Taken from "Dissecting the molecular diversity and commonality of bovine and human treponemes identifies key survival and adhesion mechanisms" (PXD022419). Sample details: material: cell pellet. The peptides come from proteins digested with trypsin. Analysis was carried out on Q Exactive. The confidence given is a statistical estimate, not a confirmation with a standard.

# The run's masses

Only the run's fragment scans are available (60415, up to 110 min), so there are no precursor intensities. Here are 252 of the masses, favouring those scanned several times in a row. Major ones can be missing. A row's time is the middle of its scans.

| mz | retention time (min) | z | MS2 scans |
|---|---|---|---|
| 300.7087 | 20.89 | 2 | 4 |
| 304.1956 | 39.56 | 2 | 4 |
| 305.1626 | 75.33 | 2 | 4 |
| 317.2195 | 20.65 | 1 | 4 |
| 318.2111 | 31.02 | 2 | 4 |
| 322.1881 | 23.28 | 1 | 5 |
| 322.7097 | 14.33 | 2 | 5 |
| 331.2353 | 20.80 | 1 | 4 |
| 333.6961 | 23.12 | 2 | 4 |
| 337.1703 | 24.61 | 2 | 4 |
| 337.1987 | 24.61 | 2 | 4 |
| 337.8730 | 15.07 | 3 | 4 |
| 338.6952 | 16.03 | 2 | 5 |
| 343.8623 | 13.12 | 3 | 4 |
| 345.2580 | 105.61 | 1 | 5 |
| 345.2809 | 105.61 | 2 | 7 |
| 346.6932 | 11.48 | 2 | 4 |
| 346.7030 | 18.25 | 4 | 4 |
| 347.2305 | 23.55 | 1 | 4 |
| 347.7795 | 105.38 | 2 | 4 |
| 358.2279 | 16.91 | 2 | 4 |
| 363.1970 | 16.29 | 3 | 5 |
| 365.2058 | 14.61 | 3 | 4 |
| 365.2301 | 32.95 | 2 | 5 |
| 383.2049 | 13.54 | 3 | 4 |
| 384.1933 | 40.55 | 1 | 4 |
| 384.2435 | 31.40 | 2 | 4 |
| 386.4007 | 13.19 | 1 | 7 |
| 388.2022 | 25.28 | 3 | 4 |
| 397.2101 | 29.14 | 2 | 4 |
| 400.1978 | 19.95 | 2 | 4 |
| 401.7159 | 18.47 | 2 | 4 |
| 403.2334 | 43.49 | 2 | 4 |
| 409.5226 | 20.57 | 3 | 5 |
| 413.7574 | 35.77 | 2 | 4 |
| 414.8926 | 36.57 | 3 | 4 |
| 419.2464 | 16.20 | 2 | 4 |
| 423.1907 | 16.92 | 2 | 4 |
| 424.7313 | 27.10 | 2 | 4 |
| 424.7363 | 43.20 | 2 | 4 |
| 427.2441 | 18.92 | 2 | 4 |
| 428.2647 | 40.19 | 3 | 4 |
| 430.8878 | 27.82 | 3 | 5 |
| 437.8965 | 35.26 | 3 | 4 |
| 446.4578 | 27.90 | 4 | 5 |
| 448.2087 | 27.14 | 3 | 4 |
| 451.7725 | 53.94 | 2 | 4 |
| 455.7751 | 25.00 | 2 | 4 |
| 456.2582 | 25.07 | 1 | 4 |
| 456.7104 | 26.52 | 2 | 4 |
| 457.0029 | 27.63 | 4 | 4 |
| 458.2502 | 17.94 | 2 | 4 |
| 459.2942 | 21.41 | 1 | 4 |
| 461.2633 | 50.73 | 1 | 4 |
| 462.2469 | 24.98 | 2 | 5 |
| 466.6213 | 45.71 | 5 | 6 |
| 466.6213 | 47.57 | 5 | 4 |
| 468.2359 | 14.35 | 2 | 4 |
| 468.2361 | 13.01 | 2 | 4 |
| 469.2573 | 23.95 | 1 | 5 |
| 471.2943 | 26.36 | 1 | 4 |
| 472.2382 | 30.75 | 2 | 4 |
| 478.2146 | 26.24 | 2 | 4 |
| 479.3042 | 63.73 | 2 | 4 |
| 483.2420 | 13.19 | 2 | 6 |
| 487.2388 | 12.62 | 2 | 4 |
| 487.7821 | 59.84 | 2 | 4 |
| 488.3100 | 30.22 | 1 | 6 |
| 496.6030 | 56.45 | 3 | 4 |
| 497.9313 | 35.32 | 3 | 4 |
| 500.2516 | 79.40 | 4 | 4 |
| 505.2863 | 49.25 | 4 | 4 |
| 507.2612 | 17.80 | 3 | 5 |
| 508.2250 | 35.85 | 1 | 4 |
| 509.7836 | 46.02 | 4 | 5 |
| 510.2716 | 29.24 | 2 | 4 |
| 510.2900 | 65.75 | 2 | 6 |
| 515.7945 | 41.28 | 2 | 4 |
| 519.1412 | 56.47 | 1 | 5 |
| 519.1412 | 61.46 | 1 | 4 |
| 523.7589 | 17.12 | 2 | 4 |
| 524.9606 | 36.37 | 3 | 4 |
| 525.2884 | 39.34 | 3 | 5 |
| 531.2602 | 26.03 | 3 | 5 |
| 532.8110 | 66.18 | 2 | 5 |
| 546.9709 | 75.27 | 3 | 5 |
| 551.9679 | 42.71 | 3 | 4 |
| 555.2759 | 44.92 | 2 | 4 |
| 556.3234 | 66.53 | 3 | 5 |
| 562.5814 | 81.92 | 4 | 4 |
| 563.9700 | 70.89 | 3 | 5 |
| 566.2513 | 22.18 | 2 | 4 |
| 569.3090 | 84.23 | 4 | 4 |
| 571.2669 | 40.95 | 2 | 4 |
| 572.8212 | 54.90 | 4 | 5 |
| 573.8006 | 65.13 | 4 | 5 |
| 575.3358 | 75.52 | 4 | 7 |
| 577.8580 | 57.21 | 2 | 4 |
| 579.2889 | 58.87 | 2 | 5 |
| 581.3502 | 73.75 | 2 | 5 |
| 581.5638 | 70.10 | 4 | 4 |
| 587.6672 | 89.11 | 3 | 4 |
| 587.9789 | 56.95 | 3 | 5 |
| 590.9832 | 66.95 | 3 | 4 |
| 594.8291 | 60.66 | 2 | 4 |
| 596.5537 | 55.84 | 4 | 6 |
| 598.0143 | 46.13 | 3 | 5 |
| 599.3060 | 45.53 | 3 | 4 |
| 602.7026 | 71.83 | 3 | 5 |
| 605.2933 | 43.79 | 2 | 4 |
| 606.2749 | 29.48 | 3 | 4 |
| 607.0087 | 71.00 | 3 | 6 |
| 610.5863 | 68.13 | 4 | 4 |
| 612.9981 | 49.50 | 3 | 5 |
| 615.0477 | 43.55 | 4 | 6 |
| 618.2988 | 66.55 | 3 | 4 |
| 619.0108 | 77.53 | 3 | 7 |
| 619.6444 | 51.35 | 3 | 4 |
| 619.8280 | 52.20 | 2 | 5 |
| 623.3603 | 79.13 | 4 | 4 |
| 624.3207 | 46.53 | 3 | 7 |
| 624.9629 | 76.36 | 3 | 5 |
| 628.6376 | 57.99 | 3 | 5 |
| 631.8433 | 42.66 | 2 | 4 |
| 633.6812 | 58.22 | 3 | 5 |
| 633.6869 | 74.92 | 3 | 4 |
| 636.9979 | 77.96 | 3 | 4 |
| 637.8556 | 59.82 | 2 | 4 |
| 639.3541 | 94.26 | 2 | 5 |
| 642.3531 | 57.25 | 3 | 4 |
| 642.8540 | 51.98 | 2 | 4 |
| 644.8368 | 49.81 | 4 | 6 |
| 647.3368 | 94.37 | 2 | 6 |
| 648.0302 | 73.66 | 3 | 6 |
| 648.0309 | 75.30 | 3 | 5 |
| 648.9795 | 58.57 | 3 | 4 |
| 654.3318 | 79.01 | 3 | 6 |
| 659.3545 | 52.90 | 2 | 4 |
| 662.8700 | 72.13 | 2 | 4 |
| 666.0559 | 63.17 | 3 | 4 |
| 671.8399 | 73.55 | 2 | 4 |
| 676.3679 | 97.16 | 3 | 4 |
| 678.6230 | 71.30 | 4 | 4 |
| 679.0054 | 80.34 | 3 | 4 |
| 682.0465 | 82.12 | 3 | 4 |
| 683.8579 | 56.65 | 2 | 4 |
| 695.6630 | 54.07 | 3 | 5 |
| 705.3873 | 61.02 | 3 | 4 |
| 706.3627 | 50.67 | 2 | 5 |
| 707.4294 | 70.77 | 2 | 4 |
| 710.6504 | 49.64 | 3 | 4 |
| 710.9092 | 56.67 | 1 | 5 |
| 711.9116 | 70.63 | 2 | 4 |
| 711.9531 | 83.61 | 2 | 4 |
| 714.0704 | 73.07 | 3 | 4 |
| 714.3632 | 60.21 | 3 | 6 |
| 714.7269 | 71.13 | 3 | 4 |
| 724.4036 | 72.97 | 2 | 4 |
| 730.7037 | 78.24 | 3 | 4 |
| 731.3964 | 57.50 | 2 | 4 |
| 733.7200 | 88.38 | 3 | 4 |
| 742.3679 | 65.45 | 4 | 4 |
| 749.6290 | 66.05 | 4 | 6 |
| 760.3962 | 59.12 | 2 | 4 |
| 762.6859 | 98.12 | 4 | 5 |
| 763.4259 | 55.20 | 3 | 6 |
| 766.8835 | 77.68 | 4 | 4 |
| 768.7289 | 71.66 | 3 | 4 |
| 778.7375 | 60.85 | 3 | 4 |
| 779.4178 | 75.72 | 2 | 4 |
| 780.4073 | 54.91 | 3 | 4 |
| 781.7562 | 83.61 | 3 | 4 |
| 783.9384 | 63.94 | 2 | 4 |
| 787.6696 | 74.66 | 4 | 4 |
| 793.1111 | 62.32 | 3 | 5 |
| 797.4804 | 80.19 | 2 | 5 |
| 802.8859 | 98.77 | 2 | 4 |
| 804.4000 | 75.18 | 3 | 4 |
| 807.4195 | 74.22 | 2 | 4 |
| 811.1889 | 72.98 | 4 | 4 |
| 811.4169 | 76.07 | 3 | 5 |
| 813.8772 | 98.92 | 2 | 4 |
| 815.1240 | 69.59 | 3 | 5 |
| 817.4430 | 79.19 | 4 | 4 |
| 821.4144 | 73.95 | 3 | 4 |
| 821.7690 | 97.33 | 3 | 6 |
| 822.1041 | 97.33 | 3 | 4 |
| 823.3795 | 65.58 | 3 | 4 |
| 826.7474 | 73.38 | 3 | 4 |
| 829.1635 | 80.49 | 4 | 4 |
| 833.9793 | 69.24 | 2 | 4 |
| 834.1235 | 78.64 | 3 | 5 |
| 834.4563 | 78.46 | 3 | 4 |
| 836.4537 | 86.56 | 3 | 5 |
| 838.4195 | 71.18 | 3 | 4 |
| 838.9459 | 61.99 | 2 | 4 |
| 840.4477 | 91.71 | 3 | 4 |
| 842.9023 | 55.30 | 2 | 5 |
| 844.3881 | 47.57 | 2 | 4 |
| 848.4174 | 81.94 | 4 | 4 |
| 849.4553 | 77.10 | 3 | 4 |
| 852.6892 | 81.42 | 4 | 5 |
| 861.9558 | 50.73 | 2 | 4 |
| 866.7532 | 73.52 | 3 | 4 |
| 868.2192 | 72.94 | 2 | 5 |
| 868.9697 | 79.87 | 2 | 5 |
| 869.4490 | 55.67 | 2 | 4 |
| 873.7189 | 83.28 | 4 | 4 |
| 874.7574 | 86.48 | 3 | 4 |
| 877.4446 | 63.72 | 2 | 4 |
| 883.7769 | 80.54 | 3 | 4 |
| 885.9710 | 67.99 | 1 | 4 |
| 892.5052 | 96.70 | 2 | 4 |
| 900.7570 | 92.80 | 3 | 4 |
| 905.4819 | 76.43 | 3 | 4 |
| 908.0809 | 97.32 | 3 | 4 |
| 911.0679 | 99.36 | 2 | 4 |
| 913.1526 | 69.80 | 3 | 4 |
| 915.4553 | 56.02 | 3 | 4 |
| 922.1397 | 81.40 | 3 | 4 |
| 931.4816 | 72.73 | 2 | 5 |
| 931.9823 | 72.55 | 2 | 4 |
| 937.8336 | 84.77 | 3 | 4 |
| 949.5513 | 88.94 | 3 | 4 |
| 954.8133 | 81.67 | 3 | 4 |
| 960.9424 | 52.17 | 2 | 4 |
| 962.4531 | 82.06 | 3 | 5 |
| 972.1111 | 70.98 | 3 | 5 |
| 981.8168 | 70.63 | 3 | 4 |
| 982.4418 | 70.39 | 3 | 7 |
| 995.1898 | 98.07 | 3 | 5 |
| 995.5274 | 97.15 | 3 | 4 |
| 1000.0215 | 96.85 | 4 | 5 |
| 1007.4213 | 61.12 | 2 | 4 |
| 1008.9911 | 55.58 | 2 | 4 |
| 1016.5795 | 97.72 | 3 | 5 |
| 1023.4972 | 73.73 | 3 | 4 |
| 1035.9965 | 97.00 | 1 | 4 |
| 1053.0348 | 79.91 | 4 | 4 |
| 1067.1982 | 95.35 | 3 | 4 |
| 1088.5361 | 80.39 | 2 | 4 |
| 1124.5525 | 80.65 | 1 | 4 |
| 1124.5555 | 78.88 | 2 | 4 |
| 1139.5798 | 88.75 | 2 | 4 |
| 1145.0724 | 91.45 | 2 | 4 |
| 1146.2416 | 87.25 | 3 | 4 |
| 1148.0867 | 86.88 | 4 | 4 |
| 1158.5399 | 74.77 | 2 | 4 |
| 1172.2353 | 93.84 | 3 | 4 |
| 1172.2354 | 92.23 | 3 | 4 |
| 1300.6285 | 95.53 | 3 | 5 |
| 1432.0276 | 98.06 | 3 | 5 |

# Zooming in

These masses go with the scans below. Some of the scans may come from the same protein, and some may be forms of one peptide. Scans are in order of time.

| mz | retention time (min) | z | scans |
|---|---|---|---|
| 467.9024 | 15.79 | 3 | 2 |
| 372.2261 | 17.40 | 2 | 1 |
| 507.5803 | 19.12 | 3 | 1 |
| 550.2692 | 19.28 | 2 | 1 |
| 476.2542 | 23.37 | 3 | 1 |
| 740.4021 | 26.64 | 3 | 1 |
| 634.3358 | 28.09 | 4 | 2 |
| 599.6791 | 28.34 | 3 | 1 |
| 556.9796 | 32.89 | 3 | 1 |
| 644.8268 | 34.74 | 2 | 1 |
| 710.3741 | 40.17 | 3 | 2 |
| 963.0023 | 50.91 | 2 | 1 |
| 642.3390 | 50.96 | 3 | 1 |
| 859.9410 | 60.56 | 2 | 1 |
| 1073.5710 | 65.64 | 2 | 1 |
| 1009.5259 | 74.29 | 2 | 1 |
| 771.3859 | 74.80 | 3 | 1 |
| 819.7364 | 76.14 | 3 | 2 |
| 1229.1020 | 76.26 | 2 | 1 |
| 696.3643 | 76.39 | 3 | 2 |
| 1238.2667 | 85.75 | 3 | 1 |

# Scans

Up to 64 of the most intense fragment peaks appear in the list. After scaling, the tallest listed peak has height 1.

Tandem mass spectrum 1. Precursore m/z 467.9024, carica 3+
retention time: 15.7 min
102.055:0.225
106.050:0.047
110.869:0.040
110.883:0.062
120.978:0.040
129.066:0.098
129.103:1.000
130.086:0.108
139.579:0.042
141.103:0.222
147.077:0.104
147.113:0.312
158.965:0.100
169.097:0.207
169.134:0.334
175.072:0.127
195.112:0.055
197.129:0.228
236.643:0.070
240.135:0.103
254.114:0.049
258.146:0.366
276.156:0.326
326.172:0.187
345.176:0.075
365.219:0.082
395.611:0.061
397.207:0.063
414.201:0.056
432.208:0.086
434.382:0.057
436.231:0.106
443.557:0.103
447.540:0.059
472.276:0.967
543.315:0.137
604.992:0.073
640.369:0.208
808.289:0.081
Matched peaks: 102.06 E immonium, 129.10 y1-H2O, 130.09 y1-NH3, 141.10 int PA-CO, 147.08 a2, 147.11 y1, 169.10 int PA, 169.13 int PV-CO, 175.07 b2, 197.13 int PV, 236.64 y4²⁺, 258.15 y2-H2O, 276.16 y2, 326.17 int PVE, 345.18 int SKE, 365.22 int PAPV, 397.21 int APVE, 414.20 b4-H2O, 432.21 b4, 472.28 y4, 543.32 y5, 640.37 y6
Match: SSKEQDSPAPVEK (99%)

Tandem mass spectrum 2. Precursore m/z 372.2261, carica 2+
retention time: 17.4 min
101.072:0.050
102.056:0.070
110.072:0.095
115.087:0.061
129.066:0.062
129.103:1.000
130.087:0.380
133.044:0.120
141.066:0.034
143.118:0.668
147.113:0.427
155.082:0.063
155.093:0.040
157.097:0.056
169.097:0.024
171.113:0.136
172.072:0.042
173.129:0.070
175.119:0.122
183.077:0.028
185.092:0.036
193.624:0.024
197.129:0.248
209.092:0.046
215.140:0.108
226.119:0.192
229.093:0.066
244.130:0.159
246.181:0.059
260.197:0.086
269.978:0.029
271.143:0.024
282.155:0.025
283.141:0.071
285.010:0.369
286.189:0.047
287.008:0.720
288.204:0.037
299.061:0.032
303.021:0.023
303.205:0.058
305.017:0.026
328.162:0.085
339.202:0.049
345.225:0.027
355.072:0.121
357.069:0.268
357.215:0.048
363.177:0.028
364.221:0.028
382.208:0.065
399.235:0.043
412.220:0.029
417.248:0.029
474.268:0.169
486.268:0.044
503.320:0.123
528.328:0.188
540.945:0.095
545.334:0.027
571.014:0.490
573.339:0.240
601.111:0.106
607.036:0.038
Matched peaks: 129.10 y1-H2O, 130.09 y1-NH3, 143.12 a2, 147.11 y1, 171.11 b2, 229.09 int GNG, 246.18 y2, 271.14 int VGN, 303.21 y3, 328.16 int VGNG, 399.24 y4-H2O, 417.25 y4, 474.27 y5, 573.34 y6
Match: AVVGNGVK (99%)

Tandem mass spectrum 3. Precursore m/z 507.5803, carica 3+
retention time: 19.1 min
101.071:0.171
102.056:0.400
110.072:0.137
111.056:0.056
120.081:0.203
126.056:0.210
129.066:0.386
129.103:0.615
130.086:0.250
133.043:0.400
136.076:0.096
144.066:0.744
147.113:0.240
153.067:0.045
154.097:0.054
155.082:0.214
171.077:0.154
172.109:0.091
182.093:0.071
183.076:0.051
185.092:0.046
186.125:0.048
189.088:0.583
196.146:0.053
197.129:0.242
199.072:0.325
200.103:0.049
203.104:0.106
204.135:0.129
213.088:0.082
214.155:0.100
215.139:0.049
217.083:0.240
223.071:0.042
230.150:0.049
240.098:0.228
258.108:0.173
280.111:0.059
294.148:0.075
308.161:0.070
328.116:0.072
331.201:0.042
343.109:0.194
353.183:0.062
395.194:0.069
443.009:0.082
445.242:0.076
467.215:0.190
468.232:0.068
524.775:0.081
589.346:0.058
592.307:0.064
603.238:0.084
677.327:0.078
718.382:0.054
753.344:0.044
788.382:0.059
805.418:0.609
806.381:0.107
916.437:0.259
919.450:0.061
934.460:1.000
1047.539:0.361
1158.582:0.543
Matched peaks: 101.07 Q immonium, 102.06 E immonium, 129.10 y1-H2O, 130.09 y1-NH3, 147.11 y1, 186.13 y2-H2O, 189.09 a2, 199.07 b2-H2O, 204.14 y2, 217.08 b2, 240.10 int EQ-H2O, 258.11 int EQ, 328.12 b3-H2O, 589.35 y5, 718.38 y6, 805.42 y7, 934.46 y8, 1047.54 y9, 1158.58 y10-NH3
Match: DTEQIESERTQGK (99%)

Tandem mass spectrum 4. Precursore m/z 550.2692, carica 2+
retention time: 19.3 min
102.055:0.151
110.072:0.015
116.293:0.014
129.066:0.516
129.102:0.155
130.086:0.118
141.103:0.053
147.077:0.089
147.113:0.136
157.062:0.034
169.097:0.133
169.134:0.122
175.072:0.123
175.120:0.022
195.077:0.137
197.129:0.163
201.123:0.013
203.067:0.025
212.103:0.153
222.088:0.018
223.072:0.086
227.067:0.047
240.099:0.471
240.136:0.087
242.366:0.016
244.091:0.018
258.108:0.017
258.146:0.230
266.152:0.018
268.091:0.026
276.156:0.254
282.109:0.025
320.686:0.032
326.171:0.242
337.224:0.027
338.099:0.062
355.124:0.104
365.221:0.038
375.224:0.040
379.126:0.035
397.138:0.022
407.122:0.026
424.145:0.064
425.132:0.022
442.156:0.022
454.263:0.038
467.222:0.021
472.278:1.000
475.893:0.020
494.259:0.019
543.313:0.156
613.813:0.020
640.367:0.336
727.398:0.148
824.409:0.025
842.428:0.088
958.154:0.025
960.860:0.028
Against scan 1, this peptide measures about 302.16 Da lighter. Recurring here: scan 1's y1, y2, y4, y5 and y6.
Matched peaks: 102.06 a1, 129.10 y1-H2O, 130.09 y1-NH3, 141.10 int PA-CO, 147.11 y1, 169.10 int PA, 169.13 int PV-CO, 175.07 int DS-CO, 197.13 int PV, 203.07 int DS, 240.10 b2-H2O, 244.09 int QD, 258.11 b2, 258.15 y2-H2O, 266.15 int PAP, 276.16 y2, 320.69 y6²⁺, 326.17 int PVE, 355.12 b3-H2O, 365.22 int PAPV, 375.22 y3, 442.16 b4-H2O, 454.26 y4-H2O, 472.28 y4, 494.26 int PAPVE, 543.31 y5, 640.37 y6, 727.40 y7, 824.41 y8-H2O, 842.43 y8
Match: EQDSPAPVEK (99%)

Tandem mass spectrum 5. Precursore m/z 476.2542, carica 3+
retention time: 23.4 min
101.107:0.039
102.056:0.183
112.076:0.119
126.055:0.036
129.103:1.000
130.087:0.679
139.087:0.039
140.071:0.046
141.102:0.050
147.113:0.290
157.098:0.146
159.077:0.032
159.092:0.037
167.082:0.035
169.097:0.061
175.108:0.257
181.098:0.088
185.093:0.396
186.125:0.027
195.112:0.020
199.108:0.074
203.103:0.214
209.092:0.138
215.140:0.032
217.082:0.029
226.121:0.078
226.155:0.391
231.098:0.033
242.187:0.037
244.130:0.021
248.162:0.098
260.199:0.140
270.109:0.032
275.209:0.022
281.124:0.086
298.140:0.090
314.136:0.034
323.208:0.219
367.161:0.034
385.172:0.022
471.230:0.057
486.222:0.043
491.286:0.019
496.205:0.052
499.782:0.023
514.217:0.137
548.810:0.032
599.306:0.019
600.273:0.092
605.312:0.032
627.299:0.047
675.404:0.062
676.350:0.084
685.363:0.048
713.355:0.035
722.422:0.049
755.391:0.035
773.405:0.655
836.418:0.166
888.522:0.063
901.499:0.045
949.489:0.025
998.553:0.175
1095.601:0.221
Matched peaks: 101.11 K immonium, 102.06 E immonium, 129.10 y1-H2O, 130.09 y1-NH3, 141.10 int PA-CO, 147.11 y1, 169.10 int PA, 175.11 a2, 185.09 b2-H2O, 195.11 int PP, 203.10 b2, 217.08 int ES, 226.16 int PK, 231.10 int TE, 242.19 y2-H2O, 260.20 y2, 298.14 int PAE, 314.14 b3-H2O, 323.21 int PPK, 385.17 int PAES, 499.78 y9²⁺, 514.22 int PAESE, 605.31 y5, 627.30 int PAESEI, 676.35 y6, 755.39 y7-H2O, 773.41 y7, 901.50 y8, 998.55 y9, 1095.60 y10
Match: TTEPPKPAESEIK (99%)

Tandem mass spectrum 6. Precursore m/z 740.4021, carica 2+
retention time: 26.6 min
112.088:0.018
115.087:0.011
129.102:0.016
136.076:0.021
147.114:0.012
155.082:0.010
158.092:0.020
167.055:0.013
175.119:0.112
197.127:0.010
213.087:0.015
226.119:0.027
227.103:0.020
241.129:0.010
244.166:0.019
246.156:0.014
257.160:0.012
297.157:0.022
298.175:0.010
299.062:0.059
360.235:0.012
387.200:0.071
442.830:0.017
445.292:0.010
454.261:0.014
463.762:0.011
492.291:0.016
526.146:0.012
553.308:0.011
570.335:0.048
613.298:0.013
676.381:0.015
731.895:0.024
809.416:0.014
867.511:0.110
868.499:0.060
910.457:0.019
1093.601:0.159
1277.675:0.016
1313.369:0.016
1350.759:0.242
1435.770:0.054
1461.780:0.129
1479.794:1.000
Matched peaks: 112.09 R-NH3 immonium, 158.09 y1-NH3, 175.12 y1, 213.09 b2-H2O, 226.12 int PGA, 257.16 y2-NH3, 297.16 int PGAA, 298.18 int PVT, 387.20 b3, 553.31 y6-NH3, 570.34 y6, 613.30 b5, 731.90 prec-NH3²⁺, 809.42 b7, 867.51 y9, 910.46 b8, 1093.60 y11, 1350.76 y13, 1479.79 prec
Match: ETRPEPVTPGAAVR (90%)

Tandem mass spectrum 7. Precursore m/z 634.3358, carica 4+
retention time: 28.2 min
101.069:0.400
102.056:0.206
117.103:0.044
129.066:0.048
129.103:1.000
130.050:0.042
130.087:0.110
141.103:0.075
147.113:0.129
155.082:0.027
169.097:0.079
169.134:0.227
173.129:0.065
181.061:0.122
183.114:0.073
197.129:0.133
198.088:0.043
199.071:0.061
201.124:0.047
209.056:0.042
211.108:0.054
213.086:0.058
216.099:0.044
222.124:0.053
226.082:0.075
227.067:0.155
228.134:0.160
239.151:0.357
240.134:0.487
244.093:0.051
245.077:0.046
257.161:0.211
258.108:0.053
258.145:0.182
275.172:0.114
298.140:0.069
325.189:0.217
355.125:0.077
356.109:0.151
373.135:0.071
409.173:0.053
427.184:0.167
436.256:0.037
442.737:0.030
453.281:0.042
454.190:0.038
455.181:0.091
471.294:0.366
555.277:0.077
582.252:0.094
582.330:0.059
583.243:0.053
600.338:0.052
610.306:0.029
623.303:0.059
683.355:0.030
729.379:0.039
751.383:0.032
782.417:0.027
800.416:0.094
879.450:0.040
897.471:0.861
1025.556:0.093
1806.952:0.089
Matched peaks: 101.07 a1, 102.06 E immonium, 129.10 y1-H2O, 130.09 y1-NH3, 141.10 int PA-CO, 147.11 y1, 169.10 int PA, 169.13 int PV-CO, 173.13 int TV-CO, 183.11 int TV-H2O, 197.13 int PV, 201.12 int TV, 216.10 a2, 226.08 b2-H2O, 227.07 b2-NH3, 228.13 int VQ, 244.09 b2, 245.08 int DE, 257.16 y2-H2O, 258.11 int QE, 258.15 y2-NH3, 275.17 y2, 298.14 int PAE, 325.19 int PVQ, 355.13 b3-H2O, 356.11 b3-NH3, 373.14 b3, 427.18 int PAEE, 453.28 y4-H2O, 454.19 b4-H2O, 455.18 b4-NH3, 471.29 y4, 555.28 int PVQET, 582.25 b5-H2O, 582.33 y5-H2O, 583.24 b5-NH3, 600.34 y5, 623.30 int PAEEPV, 729.38 y6, 800.42 y7, 879.45 y8-H2O, 897.47 y8, 1025.56 y9, 1806.95 y16
Match: QDEVQKPVQETVQKPAEEPVQK (99%)

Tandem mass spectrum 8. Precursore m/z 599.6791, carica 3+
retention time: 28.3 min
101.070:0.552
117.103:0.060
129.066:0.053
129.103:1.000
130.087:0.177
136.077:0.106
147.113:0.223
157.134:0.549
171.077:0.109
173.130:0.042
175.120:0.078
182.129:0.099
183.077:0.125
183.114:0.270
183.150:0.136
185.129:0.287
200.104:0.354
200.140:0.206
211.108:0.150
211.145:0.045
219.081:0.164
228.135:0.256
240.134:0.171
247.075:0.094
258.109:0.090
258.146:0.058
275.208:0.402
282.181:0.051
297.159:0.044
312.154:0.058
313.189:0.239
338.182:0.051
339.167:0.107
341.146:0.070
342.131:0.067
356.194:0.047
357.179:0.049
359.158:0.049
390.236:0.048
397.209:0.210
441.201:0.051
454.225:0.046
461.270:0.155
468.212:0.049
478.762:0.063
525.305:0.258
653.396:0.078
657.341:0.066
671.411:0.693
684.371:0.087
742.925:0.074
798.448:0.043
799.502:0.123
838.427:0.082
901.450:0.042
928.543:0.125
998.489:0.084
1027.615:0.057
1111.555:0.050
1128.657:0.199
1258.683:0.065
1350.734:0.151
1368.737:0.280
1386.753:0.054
Matched peaks: 101.07 Q immonium, 129.10 y1-H2O, 130.09 y1-NH3, 147.11 y1, 157.13 a2, 185.13 b2, 275.21 y2, 282.18 int PIA, 313.19 b3, 339.17 int VQE-H2O, 341.15 int QET-H2O, 356.19 int QVQ, 357.18 int VQE, 359.16 int QET, 390.24 y3, 397.21 int PIAD, 461.27 y4, 525.31 int PIADK, 653.40 y6-H2O, 671.41 y6, 684.37 y12-H2O²⁺, 742.93 y13²⁺, 798.45 y14-NH3²⁺, 799.50 y7, 928.54 y8, 1027.62 y9, 1128.66 y10, 1368.74 y12-NH3
Match: LAQVQETVEKPIADKK (99%)

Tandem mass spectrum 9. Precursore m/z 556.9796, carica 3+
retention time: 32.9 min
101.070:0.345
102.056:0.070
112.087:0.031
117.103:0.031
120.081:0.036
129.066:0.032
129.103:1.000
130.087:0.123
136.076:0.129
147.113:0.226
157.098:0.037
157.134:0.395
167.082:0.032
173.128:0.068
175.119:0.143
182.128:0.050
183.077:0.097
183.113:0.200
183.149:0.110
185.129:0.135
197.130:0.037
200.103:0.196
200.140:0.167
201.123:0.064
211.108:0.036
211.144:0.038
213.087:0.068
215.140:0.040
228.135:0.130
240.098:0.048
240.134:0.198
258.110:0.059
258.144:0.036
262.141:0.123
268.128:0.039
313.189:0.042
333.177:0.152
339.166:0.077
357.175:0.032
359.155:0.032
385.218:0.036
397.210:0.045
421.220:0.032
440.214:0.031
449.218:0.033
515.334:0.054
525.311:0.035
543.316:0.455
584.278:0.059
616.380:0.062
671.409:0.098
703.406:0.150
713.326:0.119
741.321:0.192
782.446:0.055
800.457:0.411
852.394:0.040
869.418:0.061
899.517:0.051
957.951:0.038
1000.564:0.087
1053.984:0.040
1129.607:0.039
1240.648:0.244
Against scan 8, this peptide measures about 128.10 Da lighter. The peaks in common include scan 8's b2, b3 and y1. Moved by the same mass: scan 8's y3 to 262.14 (y2 here), y4 to 333.18 (y3 here), y6 to 543.32 (y5 here), y7 to 671.41 (y6 here), y8 to 800.46 (y7 here).
Matched peaks: 101.07 Q immonium, 102.06 E immonium, 129.10 y1-H2O, 130.09 y1-NH3, 147.11 y1, 157.13 a2, 185.13 b2, 262.14 y2, 313.19 b3, 333.18 y3, 339.17 int VQE-H2O, 357.18 int VQE, 359.16 int QET, 397.21 int PIAD, 525.31 y5-H2O, 543.32 y5, 671.41 y6, 782.45 y7-H2O, 800.46 y7, 899.52 y8, 1000.56 y9, 1129.61 y10, 1240.65 y11-NH3
Match: LAQVQETVEKPIADK (99%)

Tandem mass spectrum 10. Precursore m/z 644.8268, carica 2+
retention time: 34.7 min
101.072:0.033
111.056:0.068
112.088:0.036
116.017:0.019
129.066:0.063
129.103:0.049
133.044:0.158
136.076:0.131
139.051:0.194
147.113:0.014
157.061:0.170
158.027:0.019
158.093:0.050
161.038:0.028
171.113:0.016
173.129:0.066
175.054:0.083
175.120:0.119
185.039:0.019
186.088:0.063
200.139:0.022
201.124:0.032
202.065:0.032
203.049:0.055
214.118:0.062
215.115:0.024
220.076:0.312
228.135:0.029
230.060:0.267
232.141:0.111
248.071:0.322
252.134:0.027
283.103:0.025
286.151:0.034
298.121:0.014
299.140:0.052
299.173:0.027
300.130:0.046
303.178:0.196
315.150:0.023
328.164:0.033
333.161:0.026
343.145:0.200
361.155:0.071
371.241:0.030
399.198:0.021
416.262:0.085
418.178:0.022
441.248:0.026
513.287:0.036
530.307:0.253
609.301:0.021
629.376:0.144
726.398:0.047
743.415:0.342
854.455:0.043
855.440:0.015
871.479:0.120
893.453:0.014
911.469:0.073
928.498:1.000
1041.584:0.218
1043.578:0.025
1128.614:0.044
Matched peaks: 101.07 Q immonium, 112.09 R-NH3 immonium, 129.07 int AG, 133.04 a1, 158.09 y1-NH3, 171.11 int IG, 173.13 int SI-CO, 175.12 y1, 186.09 int GQ, 200.14 int NI-CO, 201.12 int SI, 214.12 int NV, 215.12 y2-NH3, 220.08 a2, 228.14 int NI, 230.06 b2-H2O, 232.14 y2, 248.07 b2, 286.15 y3-NH3, 299.17 int IGQ, 300.13 int GQN, 303.18 y3, 328.16 int NVN, 333.16 a3, 343.15 b3-H2O, 361.16 b3, 399.20 int GQNV, 416.26 y4, 418.18 b4, 441.25 int NVNI, 530.31 y5, 629.38 y6, 726.40 y7-NH3, 743.42 y7, 854.46 y8-NH3, 871.48 y8, 911.47 y9-NH3, 928.50 y9, 1041.58 y10, 1128.61 y11
Match: C[Carbamidomethyl]SIGQNVNIAGR (99%)

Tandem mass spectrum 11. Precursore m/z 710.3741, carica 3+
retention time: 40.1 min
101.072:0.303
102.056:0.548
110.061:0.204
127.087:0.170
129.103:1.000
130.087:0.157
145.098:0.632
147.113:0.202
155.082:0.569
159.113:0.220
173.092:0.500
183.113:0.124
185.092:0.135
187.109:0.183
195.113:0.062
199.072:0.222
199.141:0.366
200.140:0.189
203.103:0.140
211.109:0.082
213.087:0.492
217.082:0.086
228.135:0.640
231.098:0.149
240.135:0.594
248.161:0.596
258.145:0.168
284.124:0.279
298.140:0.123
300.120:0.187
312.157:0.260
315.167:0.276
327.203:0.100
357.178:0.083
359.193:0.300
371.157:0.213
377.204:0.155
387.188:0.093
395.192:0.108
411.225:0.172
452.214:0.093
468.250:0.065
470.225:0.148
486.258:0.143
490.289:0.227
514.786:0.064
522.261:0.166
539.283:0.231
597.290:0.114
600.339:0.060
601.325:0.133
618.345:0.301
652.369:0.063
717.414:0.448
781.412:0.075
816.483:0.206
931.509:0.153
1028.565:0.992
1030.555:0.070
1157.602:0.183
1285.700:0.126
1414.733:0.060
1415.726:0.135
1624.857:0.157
Matched peaks: 101.07 Q immonium, 102.06 E immonium, 129.10 y1-H2O, 130.09 y1-NH3, 145.10 a2, 147.11 y1, 155.08 b2-H2O, 159.11 int SV-CO, 173.09 b2, 185.09 int PD-CO, 187.11 int SV, 199.07 int ES-H2O, 200.14 int VQ-CO, 203.10 int TE-CO, 213.09 int PD, 217.08 int ES, 228.14 int VQ, 231.10 int TE, 240.14 int EK-H2O, 248.16 y2, 258.15 int EK, 284.12 b3-H2O, 312.16 int PDV, 315.17 int SVQ, 327.20 int VQV, 357.18 int QVE, 359.19 y3-H2O, 371.16 b4-H2O, 377.20 y3, 387.19 int EKE, 411.23 int PDVV, 470.23 b5-H2O, 486.26 int VEKE, 490.29 y4, 514.79 y9²⁺, 539.28 int PDVVQ, 600.34 y5-H2O, 601.33 y5-NH3, 618.35 y5, 652.37 int PDVVQI, 717.41 y6, 816.48 y7, 931.51 y8, 1028.57 y9, 1157.60 y10, 1285.70 y11, 1414.73 y12, 1624.86 y14-NH3
Match: ATESVQVEKEPDVVQIETK (99%)

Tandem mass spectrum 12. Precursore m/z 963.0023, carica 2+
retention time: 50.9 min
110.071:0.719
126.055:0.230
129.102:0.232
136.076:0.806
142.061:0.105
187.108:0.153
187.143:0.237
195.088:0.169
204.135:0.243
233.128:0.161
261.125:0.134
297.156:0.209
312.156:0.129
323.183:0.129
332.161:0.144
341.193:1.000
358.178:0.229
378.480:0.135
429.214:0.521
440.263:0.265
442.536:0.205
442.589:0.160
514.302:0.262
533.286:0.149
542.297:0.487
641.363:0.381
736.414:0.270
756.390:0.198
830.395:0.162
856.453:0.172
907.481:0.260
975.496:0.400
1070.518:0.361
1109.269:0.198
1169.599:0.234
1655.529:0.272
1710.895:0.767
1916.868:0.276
Matched peaks: 110.07 H immonium, 129.10 y1-H2O, 136.08 Y immonium, 187.11 a2, 195.09 int HG, 204.14 y2, 233.13 int PY-CO, 261.13 int PY, 297.16 int PAQ, 312.16 b3, 323.18 y3-H2O, 332.16 int PYA, 341.19 y3, 358.18 int PPY, 429.21 int PPYA, 440.26 y4, 533.29 int PAQVH, 542.30 int PPYAL, 641.36 int PPYALV, 736.41 y7, 756.39 b7, 907.48 y9, 1070.52 y10, 1169.60 y11, 1710.90 y16
Match: DVPPYALVYGNPAQVHGK (99%)

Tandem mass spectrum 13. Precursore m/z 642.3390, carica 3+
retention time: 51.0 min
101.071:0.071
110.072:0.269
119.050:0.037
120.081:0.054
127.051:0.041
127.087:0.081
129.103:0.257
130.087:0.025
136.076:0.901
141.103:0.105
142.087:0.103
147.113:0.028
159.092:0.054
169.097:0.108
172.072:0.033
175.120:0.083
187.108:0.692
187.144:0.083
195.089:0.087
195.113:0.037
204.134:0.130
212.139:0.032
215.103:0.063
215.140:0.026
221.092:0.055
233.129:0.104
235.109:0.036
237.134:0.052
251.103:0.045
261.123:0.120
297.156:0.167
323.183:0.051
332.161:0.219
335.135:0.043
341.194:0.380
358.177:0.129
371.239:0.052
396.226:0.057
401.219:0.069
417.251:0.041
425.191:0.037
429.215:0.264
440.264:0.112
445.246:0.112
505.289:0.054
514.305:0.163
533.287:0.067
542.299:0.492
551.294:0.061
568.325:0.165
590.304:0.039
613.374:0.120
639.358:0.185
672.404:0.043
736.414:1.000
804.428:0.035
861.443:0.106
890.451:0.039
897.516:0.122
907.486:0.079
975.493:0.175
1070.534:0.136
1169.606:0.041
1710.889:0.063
The same neutral mass as scan 12, at another charge and at about the same time. Shared peaks include that scan's y2, y3, y4, y7, y9, y10, y11 and y16.
Matched peaks: 101.07 Q immonium, 110.07 H immonium, 129.10 y1-H2O, 130.09 y1-NH3, 136.08 Y immonium, 141.10 int PA-CO, 147.11 y1, 169.10 int PA, 172.07 int GN, 187.11 a2, 195.09 int HG, 195.11 int PP, 204.13 y2, 215.10 b2, 221.09 int YG, 233.13 int PY-CO, 235.11 int YA, 237.13 int VH, 261.12 int PY, 297.16 int PAQ, 323.18 y3-H2O, 332.16 int PYA, 335.14 int YGN, 341.19 y3, 358.18 int PPY, 396.23 int PAQV, 429.22 int PPYA, 440.26 y4, 445.25 int PYAL, 533.29 int PAQVH, 542.30 int PPYAL, 551.29 y5-NH3, 568.33 y5, 590.30 int PAQVHG, 639.36 y6, 736.41 y7, 861.44 b16²⁺, 890.45 y9-NH3, 907.49 y9, 1070.53 y10, 1169.61 y11, 1710.89 y16
Match: DVPPYALVYGNPAQVHGK (99%)

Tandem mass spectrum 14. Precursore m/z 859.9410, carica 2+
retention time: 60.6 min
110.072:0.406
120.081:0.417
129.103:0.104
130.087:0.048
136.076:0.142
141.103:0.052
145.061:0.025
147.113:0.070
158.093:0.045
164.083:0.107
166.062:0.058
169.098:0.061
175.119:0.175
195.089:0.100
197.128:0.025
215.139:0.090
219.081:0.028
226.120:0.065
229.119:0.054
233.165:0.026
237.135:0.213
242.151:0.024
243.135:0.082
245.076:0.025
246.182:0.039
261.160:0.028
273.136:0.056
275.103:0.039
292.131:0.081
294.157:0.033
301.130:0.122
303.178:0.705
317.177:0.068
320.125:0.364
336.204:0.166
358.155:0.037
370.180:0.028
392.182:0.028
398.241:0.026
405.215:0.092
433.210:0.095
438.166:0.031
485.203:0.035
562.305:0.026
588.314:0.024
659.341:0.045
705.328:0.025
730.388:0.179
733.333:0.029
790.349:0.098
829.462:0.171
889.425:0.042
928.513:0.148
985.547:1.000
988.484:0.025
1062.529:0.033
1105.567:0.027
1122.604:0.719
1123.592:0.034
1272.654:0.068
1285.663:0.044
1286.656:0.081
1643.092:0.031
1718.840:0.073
Matched peaks: none made
Match: unassigned

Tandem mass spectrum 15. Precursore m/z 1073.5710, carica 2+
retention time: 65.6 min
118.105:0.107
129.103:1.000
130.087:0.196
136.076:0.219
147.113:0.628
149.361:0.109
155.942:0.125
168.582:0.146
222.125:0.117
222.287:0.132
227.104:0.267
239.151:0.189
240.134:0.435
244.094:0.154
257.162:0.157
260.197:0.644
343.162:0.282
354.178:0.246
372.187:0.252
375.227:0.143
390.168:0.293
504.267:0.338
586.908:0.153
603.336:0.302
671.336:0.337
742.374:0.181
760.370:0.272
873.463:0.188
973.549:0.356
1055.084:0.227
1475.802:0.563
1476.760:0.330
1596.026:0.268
Matched peaks: 129.10 y1-H2O, 130.09 y1-NH3, 136.08 Y immonium, 147.11 y1, 227.10 int EP, 239.15 b2-H2O, 240.13 b2-NH3, 244.09 int QD, 257.16 b2, 260.20 y2, 343.16 int QDV, 354.18 b3-H2O, 372.19 b3, 375.23 y3, 390.17 int PEY, 504.27 y4, 603.34 y5, 671.34 b6, 1475.80 y13
Match: KQDVAEPEYIGSLIVEDIK (99%)

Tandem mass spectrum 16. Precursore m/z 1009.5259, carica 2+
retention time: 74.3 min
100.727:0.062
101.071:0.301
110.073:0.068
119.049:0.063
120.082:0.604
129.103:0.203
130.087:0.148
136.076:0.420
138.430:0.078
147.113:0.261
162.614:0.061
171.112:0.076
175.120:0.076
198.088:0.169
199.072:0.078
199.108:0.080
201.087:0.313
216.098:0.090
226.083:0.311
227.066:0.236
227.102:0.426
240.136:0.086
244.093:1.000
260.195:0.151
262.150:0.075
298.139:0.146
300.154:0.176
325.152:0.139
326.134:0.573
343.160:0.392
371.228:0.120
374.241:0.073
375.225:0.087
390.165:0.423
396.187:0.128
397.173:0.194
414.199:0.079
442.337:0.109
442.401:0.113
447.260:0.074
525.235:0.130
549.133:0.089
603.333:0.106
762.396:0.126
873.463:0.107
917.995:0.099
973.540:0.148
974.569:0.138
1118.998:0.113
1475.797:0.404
Compared with scan 15, the neutral mass is about 128.09 Da lighter. Shared peaks include that scan's y1, y2, y3, y5 and y13. Moved by the same mass: that scan's b3 to 244.09 (b2 here).
Matched peaks: 101.07 a1, 129.10 y1-H2O, 130.09 y1-NH3, 136.08 Y immonium, 147.11 y1, 171.11 int VA, 199.11 int EP-CO, 201.09 int AE, 216.10 a2, 226.08 b2-H2O, 227.07 b2-NH3, 227.10 int EP, 244.09 b2, 260.20 y2, 298.14 int AEP, 300.15 int VAE, 325.15 b3-H2O, 326.13 b3-NH3, 343.16 b3, 371.23 int IGSL, 375.23 y3, 390.17 int PEY, 396.19 b4-H2O, 397.17 b4-NH3, 414.20 b4, 525.24 b5-H2O, 603.33 y5, 973.54 y9, 1475.80 y13
Match: QDVAEPEYIGSLIVEDIK (99%)

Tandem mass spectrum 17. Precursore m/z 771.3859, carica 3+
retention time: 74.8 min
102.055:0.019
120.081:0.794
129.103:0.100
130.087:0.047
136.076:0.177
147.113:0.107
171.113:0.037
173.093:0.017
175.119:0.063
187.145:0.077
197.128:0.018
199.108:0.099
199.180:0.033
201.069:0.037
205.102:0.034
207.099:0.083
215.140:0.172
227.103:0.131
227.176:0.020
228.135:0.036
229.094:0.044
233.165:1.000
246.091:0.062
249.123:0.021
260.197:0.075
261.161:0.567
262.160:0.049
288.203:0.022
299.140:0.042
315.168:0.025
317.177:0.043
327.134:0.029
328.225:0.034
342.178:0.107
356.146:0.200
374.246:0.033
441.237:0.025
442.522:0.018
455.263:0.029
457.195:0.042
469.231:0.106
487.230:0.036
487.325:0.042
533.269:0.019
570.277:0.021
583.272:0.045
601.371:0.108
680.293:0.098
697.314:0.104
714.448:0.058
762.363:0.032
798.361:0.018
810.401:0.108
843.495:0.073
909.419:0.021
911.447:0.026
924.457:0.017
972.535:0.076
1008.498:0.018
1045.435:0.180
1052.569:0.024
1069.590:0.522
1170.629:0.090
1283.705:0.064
Matched peaks: none made
Match: unidentified

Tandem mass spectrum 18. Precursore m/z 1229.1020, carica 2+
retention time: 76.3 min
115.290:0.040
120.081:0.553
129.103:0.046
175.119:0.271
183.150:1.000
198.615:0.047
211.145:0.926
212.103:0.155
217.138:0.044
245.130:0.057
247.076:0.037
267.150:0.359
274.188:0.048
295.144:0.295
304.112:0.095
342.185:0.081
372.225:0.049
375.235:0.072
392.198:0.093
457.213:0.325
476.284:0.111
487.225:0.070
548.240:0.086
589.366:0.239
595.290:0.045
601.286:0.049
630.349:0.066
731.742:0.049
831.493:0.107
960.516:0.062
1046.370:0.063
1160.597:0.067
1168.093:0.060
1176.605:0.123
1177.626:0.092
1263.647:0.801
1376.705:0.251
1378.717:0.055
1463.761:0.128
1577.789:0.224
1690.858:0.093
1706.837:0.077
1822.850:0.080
Matched peaks: 120.08 F immonium, 175.12 y1, 183.15 int PI-CO, 211.15 int PI, 245.13 int FP, 247.08 int MD, 267.15 a2, 274.19 y2, 295.14 b2, 304.11 int SSE, 342.19 int PIM, 375.24 y3, 392.20 b3, 457.21 int PIMD, 476.28 y4, 589.37 y5, 831.49 y7, 1176.61 y10, 1263.65 y11, 1463.76 y13, 1577.79 y14, 1706.84 y15
Match: FFPIMDENSLSSEELELTTVR (99%)

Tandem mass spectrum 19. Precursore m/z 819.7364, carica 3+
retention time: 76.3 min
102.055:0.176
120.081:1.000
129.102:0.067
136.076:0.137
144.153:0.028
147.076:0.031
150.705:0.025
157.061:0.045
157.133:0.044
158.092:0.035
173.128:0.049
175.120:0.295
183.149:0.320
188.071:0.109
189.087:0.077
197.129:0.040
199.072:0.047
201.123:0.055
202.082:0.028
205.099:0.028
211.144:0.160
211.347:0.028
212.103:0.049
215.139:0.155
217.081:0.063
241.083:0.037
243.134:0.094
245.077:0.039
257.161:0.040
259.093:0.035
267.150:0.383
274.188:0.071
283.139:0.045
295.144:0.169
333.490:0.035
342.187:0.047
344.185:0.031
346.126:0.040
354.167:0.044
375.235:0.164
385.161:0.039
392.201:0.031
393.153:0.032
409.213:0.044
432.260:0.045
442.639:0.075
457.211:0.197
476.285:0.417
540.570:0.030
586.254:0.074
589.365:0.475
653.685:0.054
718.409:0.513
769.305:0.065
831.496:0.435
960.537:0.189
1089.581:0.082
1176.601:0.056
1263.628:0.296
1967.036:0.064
Same neutral mass as scan 18, at another charge and at about the same time. The peaks in common include that scan's y1, y2, y3, y4, y5, y7, y10 and y11.
Matched peaks: 102.06 E immonium, 120.08 F immonium, 158.09 y1-NH3, 173.13 int SL-CO, 175.12 y1, 183.15 int PI-CO, 189.09 int SE-CO, 197.13 int LT-H2O, 199.07 int SE-H2O, 201.12 int SL, 202.08 int NS, 211.14 int PI, 215.14 int LT, 217.08 int SE, 241.08 int EE-H2O, 243.13 int EL, 245.08 int DE, 257.16 y2-NH3, 259.09 int EE, 267.15 a2, 274.19 y2, 295.14 b2, 342.19 int PIM, 346.13 int SEE, 375.24 y3, 392.20 b3, 457.21 int PIMD, 476.29 y4, 586.25 int PIMDE, 589.37 y5, 718.41 y6, 831.50 y7, 960.54 y8, 1089.58 y9, 1176.60 y10, 1263.63 y11
Match: FFPIMDENSLSSEELELTTVR (99%)

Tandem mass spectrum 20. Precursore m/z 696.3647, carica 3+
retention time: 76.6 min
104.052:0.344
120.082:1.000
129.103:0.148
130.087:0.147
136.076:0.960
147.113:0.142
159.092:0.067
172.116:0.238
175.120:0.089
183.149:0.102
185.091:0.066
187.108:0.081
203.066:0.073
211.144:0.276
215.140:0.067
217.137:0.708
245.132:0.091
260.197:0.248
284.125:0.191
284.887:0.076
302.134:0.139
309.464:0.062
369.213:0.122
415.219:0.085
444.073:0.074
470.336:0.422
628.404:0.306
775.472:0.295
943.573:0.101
Matched peaks: none made
Match: unknown

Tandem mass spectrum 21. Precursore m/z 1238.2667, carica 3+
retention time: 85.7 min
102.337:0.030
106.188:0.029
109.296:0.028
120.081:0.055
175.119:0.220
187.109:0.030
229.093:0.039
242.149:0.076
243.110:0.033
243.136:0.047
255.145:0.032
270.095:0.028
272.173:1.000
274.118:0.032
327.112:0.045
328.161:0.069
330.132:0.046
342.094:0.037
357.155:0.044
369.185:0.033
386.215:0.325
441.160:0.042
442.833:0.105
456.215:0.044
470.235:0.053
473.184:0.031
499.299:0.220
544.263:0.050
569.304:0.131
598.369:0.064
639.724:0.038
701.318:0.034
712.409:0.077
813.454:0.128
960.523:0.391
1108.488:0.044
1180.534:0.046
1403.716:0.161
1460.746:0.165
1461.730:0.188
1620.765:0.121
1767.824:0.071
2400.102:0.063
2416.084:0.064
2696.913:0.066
Matched peaks: 120.08 F immonium, 175.12 y1, 187.11 int VS, 229.09 int NN, 242.15 b2, 243.11 int QN, 243.14 int LE, 255.15 y2-NH3, 272.17 y2, 328.16 int NNV, 330.13 int DDV, 357.16 int QNN, 369.19 y3-NH3, 386.22 y3, 470.24 b4, 473.18 int LEDD, 499.30 y4, 569.30 b5, 598.37 y5, 712.41 y6, 813.45 y7, 960.52 y8, 1403.72 y12, 1460.75 y13, 1620.77 y14, 1767.82 y15
Match: IQNNVSLYDDVILEDDVFC[Carbamidomethyl]GPSC[Carbamidomethyl]VFTNVINPR (90%)

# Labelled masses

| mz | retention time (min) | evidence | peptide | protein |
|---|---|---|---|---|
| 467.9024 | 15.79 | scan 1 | SSKEQDSPAPVEK | Hsp70 family protein (A0A0B7GT10) |
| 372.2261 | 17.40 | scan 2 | AVVGNGVK | wbpD |
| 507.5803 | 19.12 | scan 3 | DTEQIESERTQGK | Hsp70 family protein (A0A0B7GT10) |
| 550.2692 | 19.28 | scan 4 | EQDSPAPVEK | Hsp70 family protein (A0A0B7GT10) |
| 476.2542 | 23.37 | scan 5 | TTEPPKPAESEIK | Hsp70 family protein (A0A0B7GT10) |
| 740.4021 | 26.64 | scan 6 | ETRPEPVTPGAAVR | Hsp70 family protein (A0A0B7GT10) |
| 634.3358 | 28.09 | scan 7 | QDEVQKPVQETVQKPAEEPVQK | Hsp70 family protein (A0A0B7GT10) |
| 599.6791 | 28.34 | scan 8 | LAQVQETVEKPIADKK | Hsp70 family protein (A0A0B7GT10) |
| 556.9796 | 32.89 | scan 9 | LAQVQETVEKPIADK | Hsp70 family protein (A0A0B7GT10) |
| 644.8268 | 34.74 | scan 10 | C[Carbamidomethyl]SIGQNVNIAGR | wbpD |
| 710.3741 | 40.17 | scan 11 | ATESVQVEKEPDVVQIETK | Hsp70 family protein (A0A0B7GT10) |
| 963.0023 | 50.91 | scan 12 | DVPPYALVYGNPAQVHGK | wbpD |
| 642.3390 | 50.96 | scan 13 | DVPPYALVYGNPAQVHGK | wbpD |
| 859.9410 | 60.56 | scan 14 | unknown | - |
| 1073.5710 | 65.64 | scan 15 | KQDVAEPEYIGSLIVEDIK | Hsp70 family protein (A0A0B7GT10) |
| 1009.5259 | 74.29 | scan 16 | QDVAEPEYIGSLIVEDIK | Hsp70 family protein (A0A0B7GT10) |
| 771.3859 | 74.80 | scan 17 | unknown | - |
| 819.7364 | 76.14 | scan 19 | FFPIMDENSLSSEELELTTVR | Hsp70 family protein (A0A0B7GT10) |
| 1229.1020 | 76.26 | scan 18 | FFPIMDENSLSSEELELTTVR | Hsp70 family protein (A0A0B7GT10) |
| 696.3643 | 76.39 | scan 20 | unknown | - |
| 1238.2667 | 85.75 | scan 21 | IQNNVSLYDDVILEDDVFC[Carbamidomethyl]GPSC[Carbamidomethyl]VFTNVINPR | wbpD |

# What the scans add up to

- Scans 1, 3, 4, 5, 6, 7, 8, 9, 11, 15, 16, 18 and 19: 12 peptides of Hsp70 family protein (FUT82_10925, A0A0B7GT10, Treponema phagedenis). These scans cover residues 14-34, 47-65, 198-210 and 216-312 of its 361 residues.
- Scans 2, 10, 12, 13 and 21: 4 peptides of N-acetyltransferase (wbpD, A0A0B7GTW9, Treponema phagedenis). These scans cover residues 40-91 and 138-155 of its 163 residues.